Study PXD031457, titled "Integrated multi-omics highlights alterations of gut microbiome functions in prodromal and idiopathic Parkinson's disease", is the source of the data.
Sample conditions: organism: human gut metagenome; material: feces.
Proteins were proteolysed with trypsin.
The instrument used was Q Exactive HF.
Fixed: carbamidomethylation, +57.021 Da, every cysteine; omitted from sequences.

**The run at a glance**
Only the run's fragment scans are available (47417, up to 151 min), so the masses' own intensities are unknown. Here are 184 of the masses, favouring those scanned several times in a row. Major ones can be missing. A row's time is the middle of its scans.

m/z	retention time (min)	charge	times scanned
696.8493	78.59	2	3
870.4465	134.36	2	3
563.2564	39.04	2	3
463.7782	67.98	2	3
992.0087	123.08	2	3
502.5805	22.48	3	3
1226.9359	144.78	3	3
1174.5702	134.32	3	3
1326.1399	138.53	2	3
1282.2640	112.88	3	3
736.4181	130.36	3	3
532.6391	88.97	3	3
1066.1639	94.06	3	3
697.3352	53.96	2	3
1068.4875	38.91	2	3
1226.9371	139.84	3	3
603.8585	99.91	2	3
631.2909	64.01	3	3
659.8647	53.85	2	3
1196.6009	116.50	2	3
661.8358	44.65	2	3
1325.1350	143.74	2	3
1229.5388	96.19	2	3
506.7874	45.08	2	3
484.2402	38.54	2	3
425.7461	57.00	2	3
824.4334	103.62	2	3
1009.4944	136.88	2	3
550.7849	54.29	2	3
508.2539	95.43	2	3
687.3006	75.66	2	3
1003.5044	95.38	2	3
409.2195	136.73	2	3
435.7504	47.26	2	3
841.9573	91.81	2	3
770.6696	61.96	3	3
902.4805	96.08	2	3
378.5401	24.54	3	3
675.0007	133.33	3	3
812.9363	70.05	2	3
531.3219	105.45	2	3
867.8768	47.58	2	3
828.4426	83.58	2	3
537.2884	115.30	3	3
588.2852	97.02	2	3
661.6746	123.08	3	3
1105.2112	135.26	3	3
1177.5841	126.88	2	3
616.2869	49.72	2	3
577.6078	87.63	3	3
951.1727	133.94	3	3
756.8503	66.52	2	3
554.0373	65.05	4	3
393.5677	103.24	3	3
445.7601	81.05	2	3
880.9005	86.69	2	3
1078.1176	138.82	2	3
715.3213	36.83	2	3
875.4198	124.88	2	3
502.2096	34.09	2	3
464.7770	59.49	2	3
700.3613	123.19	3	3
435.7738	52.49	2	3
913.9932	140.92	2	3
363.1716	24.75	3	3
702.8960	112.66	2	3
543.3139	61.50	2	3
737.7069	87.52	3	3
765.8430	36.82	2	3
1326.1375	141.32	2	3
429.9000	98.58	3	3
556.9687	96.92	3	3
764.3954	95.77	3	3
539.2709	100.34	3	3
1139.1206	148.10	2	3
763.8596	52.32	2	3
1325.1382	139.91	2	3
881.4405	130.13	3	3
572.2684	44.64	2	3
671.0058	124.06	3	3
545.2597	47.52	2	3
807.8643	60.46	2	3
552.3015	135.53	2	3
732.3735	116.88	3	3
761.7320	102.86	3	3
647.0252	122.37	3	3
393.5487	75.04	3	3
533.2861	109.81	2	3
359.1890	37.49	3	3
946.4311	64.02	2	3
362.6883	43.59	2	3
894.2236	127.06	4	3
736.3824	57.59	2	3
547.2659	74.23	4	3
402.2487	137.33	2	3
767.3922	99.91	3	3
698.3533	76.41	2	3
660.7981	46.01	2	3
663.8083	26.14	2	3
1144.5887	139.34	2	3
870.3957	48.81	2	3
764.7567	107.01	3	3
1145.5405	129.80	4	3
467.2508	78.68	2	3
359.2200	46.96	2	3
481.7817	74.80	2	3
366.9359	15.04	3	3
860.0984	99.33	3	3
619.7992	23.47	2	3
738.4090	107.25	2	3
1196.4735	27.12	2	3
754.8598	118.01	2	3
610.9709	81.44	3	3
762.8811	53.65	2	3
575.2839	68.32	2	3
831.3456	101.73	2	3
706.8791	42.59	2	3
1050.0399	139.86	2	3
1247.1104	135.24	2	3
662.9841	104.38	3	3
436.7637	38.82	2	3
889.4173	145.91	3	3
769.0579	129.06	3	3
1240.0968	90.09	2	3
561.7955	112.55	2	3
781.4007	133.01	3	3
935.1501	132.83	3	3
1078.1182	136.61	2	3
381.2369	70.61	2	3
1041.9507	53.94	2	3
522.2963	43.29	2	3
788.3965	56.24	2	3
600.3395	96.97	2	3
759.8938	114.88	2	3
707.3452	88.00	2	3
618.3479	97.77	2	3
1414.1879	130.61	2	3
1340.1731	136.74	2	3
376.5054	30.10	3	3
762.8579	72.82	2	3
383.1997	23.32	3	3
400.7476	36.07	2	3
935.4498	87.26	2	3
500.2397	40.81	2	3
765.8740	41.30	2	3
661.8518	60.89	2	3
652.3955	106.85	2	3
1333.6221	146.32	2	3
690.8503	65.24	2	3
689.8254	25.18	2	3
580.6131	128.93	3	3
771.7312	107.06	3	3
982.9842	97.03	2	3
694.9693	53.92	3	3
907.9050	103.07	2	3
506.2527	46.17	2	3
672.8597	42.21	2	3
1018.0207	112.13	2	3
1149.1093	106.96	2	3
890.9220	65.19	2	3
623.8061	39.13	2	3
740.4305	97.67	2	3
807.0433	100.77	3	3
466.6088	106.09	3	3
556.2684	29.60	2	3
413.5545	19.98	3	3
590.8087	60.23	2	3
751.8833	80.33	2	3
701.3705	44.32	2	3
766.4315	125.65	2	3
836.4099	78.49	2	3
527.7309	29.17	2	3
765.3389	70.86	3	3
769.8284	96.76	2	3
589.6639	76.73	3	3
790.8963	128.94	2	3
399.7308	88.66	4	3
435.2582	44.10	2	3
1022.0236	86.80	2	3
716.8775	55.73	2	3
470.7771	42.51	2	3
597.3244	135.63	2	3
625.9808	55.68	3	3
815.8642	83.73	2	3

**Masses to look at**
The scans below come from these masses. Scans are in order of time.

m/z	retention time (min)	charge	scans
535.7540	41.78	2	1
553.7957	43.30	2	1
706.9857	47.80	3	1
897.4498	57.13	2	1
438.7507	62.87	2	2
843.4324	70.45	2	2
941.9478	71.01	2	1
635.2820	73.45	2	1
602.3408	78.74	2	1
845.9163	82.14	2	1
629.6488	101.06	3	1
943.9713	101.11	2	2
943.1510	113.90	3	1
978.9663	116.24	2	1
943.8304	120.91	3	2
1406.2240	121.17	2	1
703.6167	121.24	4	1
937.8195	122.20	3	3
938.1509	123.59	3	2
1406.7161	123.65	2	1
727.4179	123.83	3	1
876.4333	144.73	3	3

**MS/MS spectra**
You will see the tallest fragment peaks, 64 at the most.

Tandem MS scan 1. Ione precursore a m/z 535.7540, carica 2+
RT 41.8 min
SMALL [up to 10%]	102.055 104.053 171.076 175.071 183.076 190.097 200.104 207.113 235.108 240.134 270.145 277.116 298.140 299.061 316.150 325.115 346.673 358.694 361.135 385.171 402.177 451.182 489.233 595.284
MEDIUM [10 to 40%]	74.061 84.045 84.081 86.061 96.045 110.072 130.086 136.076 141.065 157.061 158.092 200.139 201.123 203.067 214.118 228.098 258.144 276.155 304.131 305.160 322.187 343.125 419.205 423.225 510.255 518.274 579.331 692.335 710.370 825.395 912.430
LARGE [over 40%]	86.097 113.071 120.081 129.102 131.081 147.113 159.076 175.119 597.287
Ions assigned: 74.061 is T immonium, 84.045 is E-H2O immonium, 84.081 is K-NH3 immonium, 86.097 is L/I immonium, 102.055 is E immonium, 120.081 is F immonium, 129.102 is y1-H2O, 130.086 is y1-NH3, 131.081 is a2, 141.065 is b2-H2O, 147.113 is y1, 157.061 is internal SS-H2O, 159.076 is b2, 175.071 is internal SS, 201.123 is internal IS, 203.067 is internal SD, 207.113 is internal SF-CO, 228.098 is b3-H2O, 235.108 is internal SF, 258.144 is y2-H2O, 276.155 is y2, 277.116 is internal FE, 298.140 is internal SDI-H2O, 316.150 is internal SDI, 343.125 is b4-H2O, 361.135 is b4, 423.225 is y3, 451.182 is internal SSFE, 510.255 is y4, 597.287 is y5, 710.370 is y6, 825.395 is y7, 912.430 is y8
Peptide call: GTSDISSFEK (near certain)

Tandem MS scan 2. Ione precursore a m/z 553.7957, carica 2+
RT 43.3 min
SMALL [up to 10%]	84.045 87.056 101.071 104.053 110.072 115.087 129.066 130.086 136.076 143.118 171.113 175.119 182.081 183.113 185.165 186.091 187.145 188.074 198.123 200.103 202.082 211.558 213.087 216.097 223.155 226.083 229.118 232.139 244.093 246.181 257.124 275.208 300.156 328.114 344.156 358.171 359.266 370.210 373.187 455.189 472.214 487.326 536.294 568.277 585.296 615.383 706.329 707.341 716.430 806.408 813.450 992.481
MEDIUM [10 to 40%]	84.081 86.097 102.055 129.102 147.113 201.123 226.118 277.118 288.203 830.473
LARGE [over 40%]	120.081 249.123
Ions assigned: 84.045 is E-H2O immonium, 84.081 is K-NH3 immonium, 86.097 is L/I immonium, 87.056 is N immonium, 101.071 is Q immonium, 102.055 is E immonium, 120.081 is F immonium, 129.066 is internal GA, 129.102 is y1-H2O, 130.086 is y1-NH3, 147.113 is y1, 200.103 is internal AQ, 216.097 is internal NT, 226.083 is internal EN-H2O, 244.093 is internal EN, 246.181 is y2, 249.123 is a2, 257.124 is internal GAQ, 277.118 is b2, 344.156 is internal NTGA, 358.171 is internal TGAQ, 359.266 is y3, 370.210 is internal GAQL, 487.326 is y4, 615.383 is y6, 716.430 is y7, 813.450 is y8-NH3, 830.473 is y8
Peptide call: FENTGAQLVK (near certain)

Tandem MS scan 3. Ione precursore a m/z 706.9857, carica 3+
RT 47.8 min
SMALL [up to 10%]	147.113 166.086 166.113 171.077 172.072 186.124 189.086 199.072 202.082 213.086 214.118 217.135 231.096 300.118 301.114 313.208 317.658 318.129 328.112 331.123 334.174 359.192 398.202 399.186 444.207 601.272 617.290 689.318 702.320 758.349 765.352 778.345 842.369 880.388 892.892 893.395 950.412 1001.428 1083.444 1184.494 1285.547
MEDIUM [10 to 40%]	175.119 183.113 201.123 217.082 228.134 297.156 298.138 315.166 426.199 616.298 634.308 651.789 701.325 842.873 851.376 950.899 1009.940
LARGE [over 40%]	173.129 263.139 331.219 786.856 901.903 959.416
Ions assigned: 166.113 is y2^2, 171.077 is internal TS-H2O, 172.072 is internal GN, 173.129 is a2, 175.119 is y1, 183.113 is b2-H2O, 186.124 is internal NV-CO, 189.086 is internal TS, 199.072 is internal TD-H2O, 201.123 is b2, 213.086 is internal TE-H2O, 214.118 is internal NV, 217.082 is internal TD, 231.096 is internal TE, 297.156 is internal NVT-H2O, 298.138 is b3-H2O, 300.118 is internal TDT-H2O, 301.114 is internal EGN, 313.208 is y2-H2O, 315.166 is internal NVT, 317.658 is y5^2, 318.129 is internal TDT, 331.219 is y2, 399.186 is b4-H2O, 601.272 is y10^2, 616.298 is y5-H2O, 634.308 is y5, 651.789 is y11^2, 701.325 is y12^2, 758.349 is y13^2, 778.345 is y14-NH3^2, 786.856 is y14^2, 842.369 is y15-H2O^2, 842.873 is y15-NH3^2, 851.376 is y15^2, 892.892 is y16-H2O^2, 893.395 is y16-NH3^2, 901.903 is y16^2, 950.412 is y17-H2O^2, 950.899 is y17-NH3^2, 959.416 is y17^2, 1009.940 is y18^2, 1083.444 is y9-NH3, 1184.494 is y10-NH3, 1285.547 is y11-NH3
Peptide call: VTDTEGNVTTSTYDMGDRR via the M+1 peak (near certain)

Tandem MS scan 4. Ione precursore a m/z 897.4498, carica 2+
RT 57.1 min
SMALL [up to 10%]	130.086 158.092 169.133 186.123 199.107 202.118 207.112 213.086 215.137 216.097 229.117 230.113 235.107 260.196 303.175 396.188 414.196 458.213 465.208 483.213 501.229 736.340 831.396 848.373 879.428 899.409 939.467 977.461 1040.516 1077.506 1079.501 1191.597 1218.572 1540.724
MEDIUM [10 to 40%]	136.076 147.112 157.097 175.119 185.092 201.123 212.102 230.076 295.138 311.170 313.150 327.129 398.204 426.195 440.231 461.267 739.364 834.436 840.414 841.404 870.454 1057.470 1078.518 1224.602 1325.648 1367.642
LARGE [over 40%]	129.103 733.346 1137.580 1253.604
Ions assigned: 129.103 is a2, 130.086 is y1-NH3, 136.076 is Y immonium, 147.112 is y1, 157.097 is b2, 260.196 is y2, 295.138 is internal PSQ-H2O, 313.150 is internal PSQ, 414.196 is internal PSQT, 461.267 is y4, 501.229 is internal PSQTS, 739.364 is y6, 840.414 is y7, 939.467 is y8, 1040.516 is y9, 1137.580 is y10, 1218.572 is b12, 1224.602 is y11, 1325.648 is y12, 1540.724 is y14
Peptide call: GVPSQTSPTVTYDSNLK (near certain)

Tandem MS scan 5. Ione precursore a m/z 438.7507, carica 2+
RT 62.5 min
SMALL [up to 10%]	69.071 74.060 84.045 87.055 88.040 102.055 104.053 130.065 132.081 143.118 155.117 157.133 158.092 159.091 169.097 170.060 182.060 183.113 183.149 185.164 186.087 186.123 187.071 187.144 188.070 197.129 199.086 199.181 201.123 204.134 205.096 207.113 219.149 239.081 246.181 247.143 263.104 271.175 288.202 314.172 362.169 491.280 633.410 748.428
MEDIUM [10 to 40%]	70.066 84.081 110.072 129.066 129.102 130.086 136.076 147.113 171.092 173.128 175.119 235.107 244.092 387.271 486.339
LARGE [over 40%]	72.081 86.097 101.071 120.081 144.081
Ions assigned: 72.081 is V immonium, 86.097 is L/I immonium, 88.040 is D immonium, 101.071 is a2, 120.081 is F immonium, 129.066 is b2, 158.092 is y1-NH3, 175.119 is y1, 187.071 is internal AD, 219.149 is internal FV-CO, 235.107 is internal DF-CO, 244.092 is b3, 247.143 is internal FV, 263.104 is internal DF, 271.175 is y2-NH3, 288.202 is y2, 362.169 is internal DFV, 387.271 is y3, 486.339 is y4, 633.410 is y5, 748.428 is y6
Peptide call: GADFVVIR (near certain)

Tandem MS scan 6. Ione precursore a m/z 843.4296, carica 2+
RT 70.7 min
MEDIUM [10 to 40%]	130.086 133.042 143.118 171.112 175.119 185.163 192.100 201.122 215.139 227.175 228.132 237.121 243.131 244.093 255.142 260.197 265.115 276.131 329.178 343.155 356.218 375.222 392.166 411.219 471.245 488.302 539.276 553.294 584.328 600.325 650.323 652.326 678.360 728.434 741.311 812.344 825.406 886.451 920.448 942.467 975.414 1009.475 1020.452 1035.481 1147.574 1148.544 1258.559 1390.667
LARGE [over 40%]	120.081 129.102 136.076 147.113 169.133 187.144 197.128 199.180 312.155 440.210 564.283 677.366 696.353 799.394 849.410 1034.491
Ions assigned: 129.102 is y1-H2O, 130.086 is y1-NH3, 133.042 is C(cam) immonium, 147.113 is y1, 169.133 is a2, 197.128 is b2, 244.093 is internal AGD, 312.155 is internal PVD, 411.219 is b4, 440.210 is internal PVDQ, 539.276 is b5, 553.294 is internal PVDQL, 564.283 is y5, 677.366 is y6, 849.410 is y8, 920.448 is y9, 1009.475 is b10, 1034.491 is y10, 1147.574 is y11, 1390.667 is y13
Peptide call: VPVDQLNAGDIGCTVK (near certain)

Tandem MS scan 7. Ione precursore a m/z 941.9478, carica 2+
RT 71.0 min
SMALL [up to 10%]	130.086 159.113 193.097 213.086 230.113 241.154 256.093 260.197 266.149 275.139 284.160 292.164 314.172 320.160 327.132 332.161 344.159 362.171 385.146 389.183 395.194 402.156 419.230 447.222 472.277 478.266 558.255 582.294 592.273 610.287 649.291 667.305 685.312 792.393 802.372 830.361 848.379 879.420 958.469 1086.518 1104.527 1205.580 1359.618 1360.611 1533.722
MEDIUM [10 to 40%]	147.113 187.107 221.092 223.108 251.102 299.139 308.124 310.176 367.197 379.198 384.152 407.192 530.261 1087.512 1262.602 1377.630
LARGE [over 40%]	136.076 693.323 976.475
Ions assigned: 130.086 is y1-NH3, 136.076 is Y immonium, 147.113 is y1, 159.113 is a2, 187.107 is b2, 193.097 is internal YG-CO, 221.092 is internal YG, 223.108 is internal SY-CO, 230.113 is internal TQ, 251.102 is internal SY, 266.149 is internal PSV-H2O, 284.160 is internal PSV, 292.164 is y2-H2O, 299.139 is internal YY-CO, 308.124 is internal SYG, 310.176 is y2, 320.160 is internal YGV, 327.132 is internal YY, 332.161 is b3-H2O, 367.197 is y3, 379.198 is a4, 389.183 is b4-H2O, 407.192 is b4, 447.222 is internal PSVY, 530.261 is y4, 610.287 is internal PSVYY, 667.305 is internal PSVYYG, 693.323 is y5, 792.393 is y6, 879.420 is y7, 958.469 is y8-H2O, 976.475 is y8, 1086.518 is y9-H2O, 1087.512 is y9-NH3, 1104.527 is y9, 1205.580 is y10, 1262.602 is y11, 1359.618 is y12-H2O, 1360.611 is y12-NH3, 1377.630 is y12, 1533.722 is y14
Peptide call: VSYGVN[Deamidated]GTQPSVYYGYK (near certain)

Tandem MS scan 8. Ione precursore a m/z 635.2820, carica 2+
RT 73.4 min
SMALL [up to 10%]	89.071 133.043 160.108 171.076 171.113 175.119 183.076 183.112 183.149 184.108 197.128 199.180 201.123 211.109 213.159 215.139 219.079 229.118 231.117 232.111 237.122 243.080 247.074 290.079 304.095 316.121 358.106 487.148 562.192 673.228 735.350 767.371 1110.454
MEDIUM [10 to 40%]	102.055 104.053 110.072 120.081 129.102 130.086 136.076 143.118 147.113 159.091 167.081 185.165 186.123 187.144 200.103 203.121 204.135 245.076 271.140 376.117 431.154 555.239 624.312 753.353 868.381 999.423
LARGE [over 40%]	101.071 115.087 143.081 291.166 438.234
Ions assigned: 101.071 is Q immonium, 102.055 is E immonium, 104.053 is M immonium, 115.087 is a2, 120.081 is F immonium, 129.102 is y1-H2O, 130.086 is y1-NH3, 143.081 is b2, 147.113 is y1, 159.091 is W immonium, 186.123 is y2-H2O, 200.103 is internal AQ, 204.135 is y2, 219.079 is internal MD-CO, 245.076 is internal DE, 247.074 is internal MD, 271.140 is b3, 291.166 is y3, 358.106 is internal MDE-H2O, 376.117 is internal MDE, 431.154 is internal DEW, 438.234 is y4, 555.239 is y9-H2O^2, 562.192 is internal MDEW, 624.312 is y5, 735.350 is y6-H2O, 753.353 is y6, 868.381 is y7, 999.423 is y8, 1110.454 is y9-NH3
Peptide call: AAQMDEWFSGK (near certain)

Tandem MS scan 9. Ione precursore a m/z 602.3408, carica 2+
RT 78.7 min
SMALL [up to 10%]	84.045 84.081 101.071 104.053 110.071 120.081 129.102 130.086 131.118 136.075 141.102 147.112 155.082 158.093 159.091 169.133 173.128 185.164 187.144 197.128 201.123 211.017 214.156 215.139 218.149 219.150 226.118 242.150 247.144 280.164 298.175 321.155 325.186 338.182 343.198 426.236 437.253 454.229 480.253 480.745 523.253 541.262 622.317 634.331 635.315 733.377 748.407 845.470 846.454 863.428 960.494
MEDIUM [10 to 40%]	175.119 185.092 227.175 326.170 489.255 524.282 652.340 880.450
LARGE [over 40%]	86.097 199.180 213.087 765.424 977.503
Ions assigned: 84.045 is Q-NH3 immonium, 86.097 is L/I immonium, 101.071 is Q immonium, 136.075 is Y immonium, 158.093 is y1-NH3, 175.119 is y1, 185.092 is internal PD-CO, 199.180 is a2, 213.087 is internal PD, 214.156 is internal IQ-CO, 227.175 is b2, 242.150 is internal IQ, 321.155 is y2-NH3, 326.170 is internal LPD, 338.182 is y2, 437.253 is y3, 454.229 is internal PDIQ, 480.253 is y8-H2O^2, 480.745 is y8-NH3^2, 489.255 is y8^2, 524.282 is y4, 541.262 is internal PDIQS, 634.331 is y5-H2O, 635.315 is y5-NH3, 652.340 is y5, 765.424 is y6, 863.428 is y7-NH3, 880.450 is y7, 977.503 is y8
Peptide call: ILPDIQSVYR (near certain)

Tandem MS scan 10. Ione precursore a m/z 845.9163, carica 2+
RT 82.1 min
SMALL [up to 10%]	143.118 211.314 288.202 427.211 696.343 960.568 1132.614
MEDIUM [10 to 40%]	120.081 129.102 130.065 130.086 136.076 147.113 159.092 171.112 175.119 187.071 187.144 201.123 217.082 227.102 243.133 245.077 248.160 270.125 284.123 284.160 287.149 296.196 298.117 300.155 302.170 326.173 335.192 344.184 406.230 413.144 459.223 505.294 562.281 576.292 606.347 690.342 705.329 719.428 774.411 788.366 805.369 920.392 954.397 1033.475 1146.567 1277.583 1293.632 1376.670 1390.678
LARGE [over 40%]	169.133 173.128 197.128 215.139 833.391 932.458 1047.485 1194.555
Ions assigned: 129.102 is y1-H2O, 130.086 is y1-NH3, 147.113 is y1, 159.092 is W immonium, 248.160 is y2, 287.149 is a2, 298.117 is b2-NH3, 335.192 is y3, 406.230 is y4, 413.144 is b3-NH3, 505.294 is y5, 606.347 is y6, 719.428 is y7, 954.397 is b8-H2O, 960.568 is y9, 1132.614 is y11, 1376.670 is y13
Peptide call: QWDEGDLQLTVASTK (very likely)
Likely also present: LGEPVFDVQECQIR, charge 2, m/z 845.42; its peaks: 171.112 is b2, 175.119 is y1, 288.202 is y2, 300.155 is b3, 576.292 is y4, 705.329 is y5, 833.391 is y6, 932.458 is y7, 1047.485 is y8, 1194.555 is y9, 1390.678 is y11

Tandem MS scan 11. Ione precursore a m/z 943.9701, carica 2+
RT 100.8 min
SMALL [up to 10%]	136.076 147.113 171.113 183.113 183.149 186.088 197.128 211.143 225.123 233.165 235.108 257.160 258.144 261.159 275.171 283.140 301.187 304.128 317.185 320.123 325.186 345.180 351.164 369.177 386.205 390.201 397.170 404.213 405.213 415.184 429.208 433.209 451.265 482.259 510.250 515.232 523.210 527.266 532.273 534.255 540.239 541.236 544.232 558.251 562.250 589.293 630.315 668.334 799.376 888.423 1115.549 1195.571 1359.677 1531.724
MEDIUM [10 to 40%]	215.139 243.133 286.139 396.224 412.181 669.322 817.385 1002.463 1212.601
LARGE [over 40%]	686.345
Ions assigned: 147.113 is y1, 171.113 is internal IG, 183.149 is internal PI-CO, 186.088 is internal NA, 211.143 is internal PI, 215.139 is a2, 225.123 is b2-H2O, 243.133 is b2, 257.160 is y2-H2O, 258.144 is y2-NH3, 275.171 is y2, 283.140 is internal PGQ, 286.139 is internal IGD, 320.123 is internal GDF, 325.186 is internal PIN, 386.205 is y3-H2O, 396.224 is internal PINA, 404.213 is y3, 412.181 is internal PGQE, 415.184 is internal EIGD, 433.209 is internal IGDF, 510.250 is b5-H2O, 527.266 is internal PINAM, 532.273 is y4, 540.239 is internal PGQEQ, 589.293 is y5, 668.334 is y6-H2O, 669.322 is y6-NH3, 686.345 is y6, 799.376 is y7-H2O, 817.385 is y7, 888.423 is y8, 1002.463 is y9, 1115.549 is y10, 1195.571 is y11-NH3, 1212.601 is y11, 1359.677 is y12, 1531.724 is y14
Peptide call: LEIGDFPINAMPGQEQK (near certain)

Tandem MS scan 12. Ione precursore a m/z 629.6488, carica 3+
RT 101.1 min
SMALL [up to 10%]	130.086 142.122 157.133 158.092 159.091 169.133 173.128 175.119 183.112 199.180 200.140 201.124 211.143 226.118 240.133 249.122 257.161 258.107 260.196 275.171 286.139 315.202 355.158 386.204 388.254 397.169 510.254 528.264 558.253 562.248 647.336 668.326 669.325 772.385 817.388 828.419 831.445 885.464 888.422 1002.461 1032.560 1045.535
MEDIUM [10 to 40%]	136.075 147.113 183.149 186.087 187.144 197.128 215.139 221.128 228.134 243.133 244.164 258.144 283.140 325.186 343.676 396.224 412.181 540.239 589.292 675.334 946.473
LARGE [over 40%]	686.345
Same neutral mass as scan 11, at another charge and at about the same time. Recurring here: scan 11's b2, y1, y2, y5, y6, y7, y8 and y9.
Ions assigned: 130.086 is y1-NH3, 147.113 is y1, 158.092 is internal NA-CO, 183.149 is internal PI-CO, 186.087 is internal NA, 200.140 is internal IN-CO, 211.143 is internal PI, 215.139 is a2, 228.134 is internal IN, 243.133 is b2, 257.161 is y2-H2O, 258.107 is internal QE, 258.144 is y2-NH3, 275.171 is y2, 283.140 is internal PGQ, 286.139 is internal IGD, 325.186 is internal PIN, 343.676 is y6^2, 386.204 is y3-H2O, 396.224 is internal PINA, 412.181 is internal PGQE, 510.254 is b5-H2O, 528.264 is b5, 540.239 is internal PGQEQ, 589.292 is y5, 647.336 is a6, 669.325 is y6-NH3, 675.334 is b6, 686.345 is y6, 772.385 is b7, 817.388 is y7, 885.464 is b8, 888.422 is y8, 1002.461 is y9
Peptide call: LEIGDFPINAMPGQEQK (near certain)

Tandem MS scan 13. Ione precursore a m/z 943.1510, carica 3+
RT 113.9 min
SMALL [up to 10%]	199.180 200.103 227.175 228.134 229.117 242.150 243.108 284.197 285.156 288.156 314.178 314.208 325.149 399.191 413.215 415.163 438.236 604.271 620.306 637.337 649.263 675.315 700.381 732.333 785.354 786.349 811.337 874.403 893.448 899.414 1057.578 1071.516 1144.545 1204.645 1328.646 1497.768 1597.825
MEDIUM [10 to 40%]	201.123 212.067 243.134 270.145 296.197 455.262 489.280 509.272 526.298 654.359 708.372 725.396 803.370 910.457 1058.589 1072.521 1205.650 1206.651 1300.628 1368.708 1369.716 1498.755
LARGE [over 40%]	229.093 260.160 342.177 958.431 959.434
Ions assigned: 199.180 is internal IL-CO, 200.103 is internal AQ, 201.123 is internal LS, 212.067 is b2-NH3, 227.175 is internal IL, 228.134 is internal NI, 229.093 is b2, 242.150 is y2-H2O, 243.108 is internal NQ, 243.134 is y2-NH3, 260.160 is y2, 285.156 is internal QGV, 296.197 is internal LSL-H2O, 314.178 is a3, 314.208 is internal LSL, 325.149 is b3-NH3, 342.177 is b3, 438.236 is b4-NH3, 455.262 is b4, 509.272 is b5-NH3, 526.298 is b5, 637.337 is b6-NH3, 654.359 is b6, 708.372 is b7-NH3, 725.396 is b7, 893.448 is b9-NH3, 1058.589 is y10, 1144.545 is b11, 1328.646 is b13
Peptide call: NNILAQAGQSM[Oxidation]LAQANQSNQGVLSLLQ (very likely)

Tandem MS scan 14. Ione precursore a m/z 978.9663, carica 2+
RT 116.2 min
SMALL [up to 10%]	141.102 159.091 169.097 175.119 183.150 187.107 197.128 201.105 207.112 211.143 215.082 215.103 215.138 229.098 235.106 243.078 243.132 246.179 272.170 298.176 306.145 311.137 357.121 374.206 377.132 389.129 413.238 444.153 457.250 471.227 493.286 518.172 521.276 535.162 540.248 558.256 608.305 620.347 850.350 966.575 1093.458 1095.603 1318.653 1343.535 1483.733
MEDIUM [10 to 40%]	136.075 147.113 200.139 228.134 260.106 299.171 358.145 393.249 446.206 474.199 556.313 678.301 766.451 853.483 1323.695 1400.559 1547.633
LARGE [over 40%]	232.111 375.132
Ions assigned: 136.075 is Y immonium, 147.113 is y1, 183.150 is internal PL-CO, 187.107 is internal VD-CO, 201.105 is internal PM-CO, 211.143 is internal PL, 215.103 is internal VD, 215.138 is internal EL-CO, 229.098 is internal PM, 232.111 is a2, 243.132 is internal EL, 246.179 is y2, 260.106 is b2, 298.176 is internal LSP, 311.137 is internal YF, 357.121 is b3-H2O, 358.145 is internal PME, 374.206 is internal PLY, 375.132 is b3, 389.129 is internal CPM, 393.249 is y3, 446.206 is a4, 471.227 is internal PMEL, 474.199 is b4, 518.172 is internal CPME, 521.276 is internal PLYF, 556.313 is y4, 558.256 is internal PMELS, 620.347 is internal PLYFV, 766.451 is y6, 853.483 is y7, 966.575 is y8, 1095.603 is y9, 1323.695 is y11, 1483.733 is y12
Peptide call: CVDVCPMELSPLYFVK (near certain)

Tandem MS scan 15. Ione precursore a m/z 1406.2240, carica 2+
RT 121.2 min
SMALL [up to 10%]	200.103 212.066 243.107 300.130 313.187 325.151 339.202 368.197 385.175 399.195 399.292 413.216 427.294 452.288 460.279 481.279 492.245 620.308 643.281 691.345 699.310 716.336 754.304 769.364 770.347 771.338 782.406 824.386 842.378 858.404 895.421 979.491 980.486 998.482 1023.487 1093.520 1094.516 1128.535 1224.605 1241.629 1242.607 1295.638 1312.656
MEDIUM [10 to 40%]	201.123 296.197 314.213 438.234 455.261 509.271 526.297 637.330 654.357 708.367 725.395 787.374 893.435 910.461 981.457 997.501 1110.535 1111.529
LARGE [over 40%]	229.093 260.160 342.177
Compared with scan 13, the neutral mass is about 16.00 Da lighter. Recurring here: scan 13's b2, b3, b4, b5, b6, b7 and y2. Moved by the same mass: scan 13's b11 to 1128.535, b13 to 1312.656.
Ions assigned: 200.103 is internal AQ, 201.123 is internal LS, 212.066 is b2-NH3, 229.093 is b2, 243.107 is internal NQ, 260.160 is y2, 300.130 is internal NQG, 313.187 is internal LAQ, 325.151 is b3-NH3, 342.177 is b3, 399.195 is internal NQGV, 427.294 is internal LSLL, 438.234 is b4-NH3, 455.261 is b4, 460.279 is y4, 509.271 is b5-NH3, 526.297 is b5, 637.330 is b6-NH3, 654.357 is b6, 708.367 is b7-NH3, 725.395 is b7, 782.406 is b8, 893.435 is b9-NH3, 910.461 is b9, 979.491 is b10-H2O, 980.486 is b10-NH3, 997.501 is b10, 1110.535 is b11-H2O, 1111.529 is b11-NH3, 1128.535 is b11, 1224.605 is b12-NH3, 1241.629 is b12, 1295.638 is b13-NH3, 1312.656 is b13
Peptide call: NNILAQAGQSMLAQANQSNQGVLSLLQ (near certain)

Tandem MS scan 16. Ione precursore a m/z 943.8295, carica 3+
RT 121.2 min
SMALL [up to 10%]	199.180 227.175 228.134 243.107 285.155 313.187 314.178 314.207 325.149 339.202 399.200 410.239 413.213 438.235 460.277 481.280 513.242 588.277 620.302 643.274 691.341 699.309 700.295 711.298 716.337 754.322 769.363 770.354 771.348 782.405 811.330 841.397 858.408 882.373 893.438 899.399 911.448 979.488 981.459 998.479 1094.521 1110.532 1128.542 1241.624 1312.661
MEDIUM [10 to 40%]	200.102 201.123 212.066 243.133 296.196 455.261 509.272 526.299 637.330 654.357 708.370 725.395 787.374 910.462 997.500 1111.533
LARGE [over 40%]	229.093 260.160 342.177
Ions assigned: 199.180 is internal IL-CO, 200.102 is internal AQ, 201.123 is internal LS, 212.066 is b2-NH3, 227.175 is internal IL, 228.134 is internal NI, 229.093 is b2, 243.107 is internal NQ, 243.133 is y2-NH3, 260.160 is y2, 285.155 is internal QGV, 296.196 is internal LSL-H2O, 313.187 is internal LAQ, 314.178 is a3, 314.207 is internal LSL, 325.149 is b3-NH3, 342.177 is b3, 399.200 is internal NQGV, 438.235 is b4-NH3, 455.261 is b4, 460.277 is y4, 509.272 is b5-NH3, 526.299 is b5, 637.330 is b6-NH3, 654.357 is b6, 708.370 is b7-NH3, 725.395 is b7, 893.438 is b9-NH3, 979.488 is b10-H2O, 997.500 is b10
Peptide call: NNILAQAGQSM[Oxidation]LAQANQSNQGVLSLLQ via the M+2 peak (likely); NNILAQAGQSM[Oxidation]LAQAN[Deamidated]QSNQGVLSLLQ via the M+1 peak (long shot); NNILAQAGQSM[Oxidation]LAQANQSN[Deamidated]QGVLSLLQ via the M+1 peak (long shot)
The extra dalton could be deamidation or an isotope peak.

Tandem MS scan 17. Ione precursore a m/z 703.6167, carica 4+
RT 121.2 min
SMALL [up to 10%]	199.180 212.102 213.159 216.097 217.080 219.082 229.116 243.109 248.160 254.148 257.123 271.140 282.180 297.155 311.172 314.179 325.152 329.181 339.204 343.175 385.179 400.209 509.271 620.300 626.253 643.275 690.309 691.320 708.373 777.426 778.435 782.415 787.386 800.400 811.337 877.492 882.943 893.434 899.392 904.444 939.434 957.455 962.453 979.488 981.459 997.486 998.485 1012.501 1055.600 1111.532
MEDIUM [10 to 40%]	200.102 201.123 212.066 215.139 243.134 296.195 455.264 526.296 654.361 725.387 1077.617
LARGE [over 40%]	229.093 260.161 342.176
The same neutral mass as scan 15, at another charge and at about the same time. Shared peaks include scan 15's b3, b4, b5, b6, b7, b8, b10 and y2.
Ions assigned: 200.102 is internal AQ, 201.123 is internal LS, 212.066 is b2-NH3, 213.159 is internal VL, 216.097 is internal QS, 219.082 is internal SM, 229.093 is b2, 243.109 is internal NQ, 243.134 is y2-NH3, 257.123 is internal QAG, 260.161 is y2, 271.140 is internal AQA, 314.179 is a3, 325.152 is b3-NH3, 342.176 is b3, 455.264 is b4, 509.271 is b5-NH3, 526.296 is b5, 654.361 is b6, 708.373 is b7-NH3, 725.387 is b7, 782.415 is b8, 893.434 is b9-NH3, 979.488 is b10-H2O, 997.486 is b10, 998.485 is b10 isotope, 1111.532 is b11-NH3
Peptide call: NNILAQAGQSMLAQANQSNQGVLSLLQ (very likely)

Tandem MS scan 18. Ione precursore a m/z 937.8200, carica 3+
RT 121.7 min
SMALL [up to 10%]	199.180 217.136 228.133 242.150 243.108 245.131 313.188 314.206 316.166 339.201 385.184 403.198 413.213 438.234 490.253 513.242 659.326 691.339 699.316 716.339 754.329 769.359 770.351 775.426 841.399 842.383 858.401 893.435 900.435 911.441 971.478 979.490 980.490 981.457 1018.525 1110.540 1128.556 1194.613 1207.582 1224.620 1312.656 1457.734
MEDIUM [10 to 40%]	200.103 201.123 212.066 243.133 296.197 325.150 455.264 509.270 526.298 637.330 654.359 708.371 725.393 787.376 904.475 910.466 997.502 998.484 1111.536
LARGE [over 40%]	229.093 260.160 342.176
The same neutral mass as scan 17, in a different charge state and at about the same time. Shared peaks include scan 17's b2, b3, b4, b5, b6, b7, b10 and y2.
Ions assigned: 200.103 is internal AQ, 201.123 is internal LS, 212.066 is b2-NH3, 217.136 is internal ML-CO, 228.133 is internal NI, 229.093 is b2, 242.150 is y2-H2O, 243.108 is internal NQ, 243.133 is y2-NH3, 245.131 is internal ML, 260.160 is y2, 296.197 is internal LSL-H2O, 313.188 is internal LAQ, 314.206 is internal LSL, 325.150 is b3-NH3, 342.176 is b3, 385.184 is internal QAGQ, 403.198 is internal SMLA, 438.234 is b4-NH3, 455.264 is b4, 509.270 is b5-NH3, 526.298 is b5, 637.330 is b6-NH3, 654.359 is b6, 708.371 is b7-NH3, 725.393 is b7, 893.435 is b9-NH3, 910.466 is b9, 979.490 is b10-H2O, 980.490 is b10-NH3, 997.502 is b10, 1110.540 is b11-H2O, 1111.536 is b11-NH3, 1128.556 is b11, 1224.620 is b12-NH3, 1312.656 is b13
Peptide call: NNILAQAGQSMLAQANQSNQGVLSLLQ (very likely)

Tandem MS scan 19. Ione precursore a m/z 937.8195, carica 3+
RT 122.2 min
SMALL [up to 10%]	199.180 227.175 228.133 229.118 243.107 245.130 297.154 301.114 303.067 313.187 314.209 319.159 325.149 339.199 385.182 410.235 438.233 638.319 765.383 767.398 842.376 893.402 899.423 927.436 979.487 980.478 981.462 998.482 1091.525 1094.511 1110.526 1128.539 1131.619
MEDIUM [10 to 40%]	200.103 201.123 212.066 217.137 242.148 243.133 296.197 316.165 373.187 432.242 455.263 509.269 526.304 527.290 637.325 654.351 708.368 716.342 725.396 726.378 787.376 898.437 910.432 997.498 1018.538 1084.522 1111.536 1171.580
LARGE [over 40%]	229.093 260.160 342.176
The same neutral mass as scan 17, in a different charge state. The peaks in common include scan 17's b2, b3, b4, b5, b6, b7, b10 and y2.
Ions assigned: 199.180 is internal IL-CO, 200.103 is internal AQ, 201.123 is internal LS, 212.066 is b2-NH3, 217.137 is internal ML-CO, 227.175 is internal IL, 228.133 is internal NI, 229.093 is b2, 242.148 is y2-H2O, 243.107 is internal NQ, 243.133 is y2-NH3, 245.130 is internal ML, 260.160 is y2, 296.197 is internal LSL-H2O, 313.187 is internal LAQ, 314.209 is internal LSL, 325.149 is b3-NH3, 342.176 is b3, 385.182 is internal QAGQ, 438.233 is b4-NH3, 455.263 is b4, 509.269 is b5-NH3, 526.304 is b5, 637.325 is b6-NH3, 654.351 is b6, 708.368 is b7-NH3, 725.396 is b7, 765.383 is b8-NH3, 979.487 is b10-H2O, 980.478 is b10-NH3, 997.498 is b10, 1110.526 is b11-H2O, 1111.536 is b11-NH3, 1128.539 is b11
Peptide call: NNILAQAGQSMLAQANQSNQGVLSLLQ (very likely)

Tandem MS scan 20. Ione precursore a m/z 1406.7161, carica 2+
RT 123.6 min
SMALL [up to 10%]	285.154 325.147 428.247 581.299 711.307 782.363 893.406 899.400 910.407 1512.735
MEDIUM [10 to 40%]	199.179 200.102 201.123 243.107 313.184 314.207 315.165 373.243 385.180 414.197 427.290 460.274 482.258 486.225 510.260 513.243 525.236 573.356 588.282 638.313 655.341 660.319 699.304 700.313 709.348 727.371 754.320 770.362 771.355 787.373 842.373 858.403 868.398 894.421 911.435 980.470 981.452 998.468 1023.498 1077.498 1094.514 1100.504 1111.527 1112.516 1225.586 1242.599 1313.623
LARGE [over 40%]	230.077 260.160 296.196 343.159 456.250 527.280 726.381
Against scan 18, the neutral mass is about 0.98 Da heavier. The peaks in common include that scan's y2. Moved by the same mass: that scan's b2 to 230.077, b3 to 343.159, b4 to 456.250, b5 to 527.280, b6 to 655.341.
Ions assigned: 200.102 is internal AQ, 201.123 is internal LS, 230.077 is b2, 243.107 is internal NQ, 260.160 is y2, 285.154 is internal QGV, 296.196 is internal LSL-H2O, 313.184 is internal LAQ, 314.207 is internal LSL, 315.165 is a3, 325.147 is b3-H2O, 343.159 is b3, 373.243 is y3, 385.180 is internal QAGQ, 427.290 is internal LSLL, 428.247 is a4, 456.250 is b4, 460.274 is y4, 510.260 is b5-NH3, 527.280 is b5, 573.356 is y5, 638.313 is b6-NH3, 655.341 is b6, 709.348 is b7-NH3, 726.381 is b7, 894.421 is b9-NH3, 980.470 is b10-H2O, 981.452 is b10-NH3, 1111.527 is b11-H2O, 1112.516 is b11-NH3, 1225.586 is b12-NH3, 1242.599 is b12, 1512.735 is b15
Peptide call: NN[Deamidated]ILAQAGQSMLAQANQSNQGVLSLLQ (very likely)

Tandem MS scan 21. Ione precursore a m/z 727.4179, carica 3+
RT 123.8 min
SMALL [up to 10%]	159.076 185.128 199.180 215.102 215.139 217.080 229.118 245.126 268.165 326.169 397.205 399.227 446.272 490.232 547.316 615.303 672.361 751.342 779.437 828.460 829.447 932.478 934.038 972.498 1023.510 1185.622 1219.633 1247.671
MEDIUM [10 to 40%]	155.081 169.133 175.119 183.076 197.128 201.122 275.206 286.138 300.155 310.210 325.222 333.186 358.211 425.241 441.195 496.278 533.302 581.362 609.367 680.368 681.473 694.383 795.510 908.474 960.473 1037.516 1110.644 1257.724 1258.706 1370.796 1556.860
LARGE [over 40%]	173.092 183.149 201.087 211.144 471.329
Ions assigned: 173.092 is a2, 183.076 is b2-H2O, 201.087 is b2, 275.206 is y2, 286.138 is internal VDA, 300.155 is internal DAL, 310.210 is internal PLV, 325.222 is internal PVK, 425.241 is internal PLVD, 471.329 is y4, 496.278 is internal PLVDA, 547.316 is y10-NH3^2, 681.473 is y6, 795.510 is y7, 828.460 is y15^2, 1110.644 is y10, 1257.724 is y11, 1370.796 is y12, 1556.860 is y14
Peptide call: EALPLVDALFSEVNPIPVKK via the M+1 peak (near certain)

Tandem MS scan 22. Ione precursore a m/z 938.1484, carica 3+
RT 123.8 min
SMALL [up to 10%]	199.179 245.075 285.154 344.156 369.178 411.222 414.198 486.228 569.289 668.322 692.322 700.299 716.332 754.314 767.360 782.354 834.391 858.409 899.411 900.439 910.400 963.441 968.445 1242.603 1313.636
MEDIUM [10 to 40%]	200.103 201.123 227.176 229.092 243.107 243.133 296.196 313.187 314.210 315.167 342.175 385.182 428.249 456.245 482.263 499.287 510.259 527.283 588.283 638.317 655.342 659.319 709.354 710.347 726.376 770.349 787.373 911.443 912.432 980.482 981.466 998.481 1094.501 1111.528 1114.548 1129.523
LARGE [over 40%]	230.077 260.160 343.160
Same neutral mass as scan 20, in a different charge state and at about the same time. Shared peaks include that scan's b2, b3, b4, b5, b6, b7, b12 and y2.
Ions assigned: 199.179 is internal IL-CO, 200.103 is internal AQ, 201.123 is internal LS, 227.176 is internal IL, 230.077 is b2, 243.107 is internal NQ, 243.133 is y2-NH3, 260.160 is y2, 285.154 is internal QGV, 313.187 is internal LAQ, 315.167 is a3, 343.160 is b3, 344.156 is internal AGQS, 385.182 is internal QAGQ, 428.249 is a4, 456.245 is b4, 499.287 is a5, 510.259 is b5-NH3, 527.283 is b5, 638.317 is b6-NH3, 655.342 is b6, 709.354 is b7-NH3, 726.376 is b7, 911.443 is b9, 980.482 is b10-H2O, 981.466 is b10-NH3, 998.481 is b10, 1111.528 is b11-H2O, 1129.523 is b11, 1242.603 is b12, 1313.636 is b13
Peptide call: NN[Deamidated]ILAQAGQSMLAQANQSNQGVLSLLQ (likely); N[Deamidated]NILAQAGQSMLAQANQSNQGVLSLLQ (long shot)
The site of the modification is ambiguous.

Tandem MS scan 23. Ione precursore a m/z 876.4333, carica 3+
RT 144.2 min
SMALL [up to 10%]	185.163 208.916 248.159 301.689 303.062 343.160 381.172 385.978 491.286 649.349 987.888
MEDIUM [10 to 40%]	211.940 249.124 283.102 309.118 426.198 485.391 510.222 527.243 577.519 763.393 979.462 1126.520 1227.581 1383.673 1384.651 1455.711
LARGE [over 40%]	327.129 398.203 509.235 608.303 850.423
Ions assigned: -
Peptide call: unknown

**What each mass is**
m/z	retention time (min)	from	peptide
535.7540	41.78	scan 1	GTSDISSFEK
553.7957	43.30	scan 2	FENTGAQLVK
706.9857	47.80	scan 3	VTDTEGNVTTSTYDMGDRR via the M+1 peak
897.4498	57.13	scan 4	GVPSQTSPTVTYDSNLK
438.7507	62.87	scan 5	GADFVVIR
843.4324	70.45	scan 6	VPVDQLNAGDIGCTVK
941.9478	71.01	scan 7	VSYGVN[Deamidated]GTQPSVYYGYK
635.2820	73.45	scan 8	AAQMDEWFSGK
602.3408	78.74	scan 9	ILPDIQSVYR
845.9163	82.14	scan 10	QWDEGDLQLTVASTK
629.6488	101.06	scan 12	LEIGDFPINAMPGQEQK
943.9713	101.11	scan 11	LEIGDFPINAMPGQEQK
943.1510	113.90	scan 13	NNILAQAGQSM[Oxidation]LAQANQSNQGVLSLLQ
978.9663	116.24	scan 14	CVDVCPMELSPLYFVK
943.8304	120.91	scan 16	NNILAQAGQSM[Oxidation]LAQANQSNQGVLSLLQ via the M+2 peak (uncertain)
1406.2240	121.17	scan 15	NNILAQAGQSMLAQANQSNQGVLSLLQ
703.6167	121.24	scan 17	NNILAQAGQSMLAQANQSNQGVLSLLQ
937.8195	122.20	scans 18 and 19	NNILAQAGQSMLAQANQSNQGVLSLLQ
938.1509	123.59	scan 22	NN[Deamidated]ILAQAGQSMLAQANQSNQGVLSLLQ (site uncertain)
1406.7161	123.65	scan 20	NN[Deamidated]ILAQAGQSMLAQANQSNQGVLSLLQ
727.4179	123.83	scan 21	EALPLVDALFSEVNPIPVKK via the M+1 peak
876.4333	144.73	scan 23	unassigned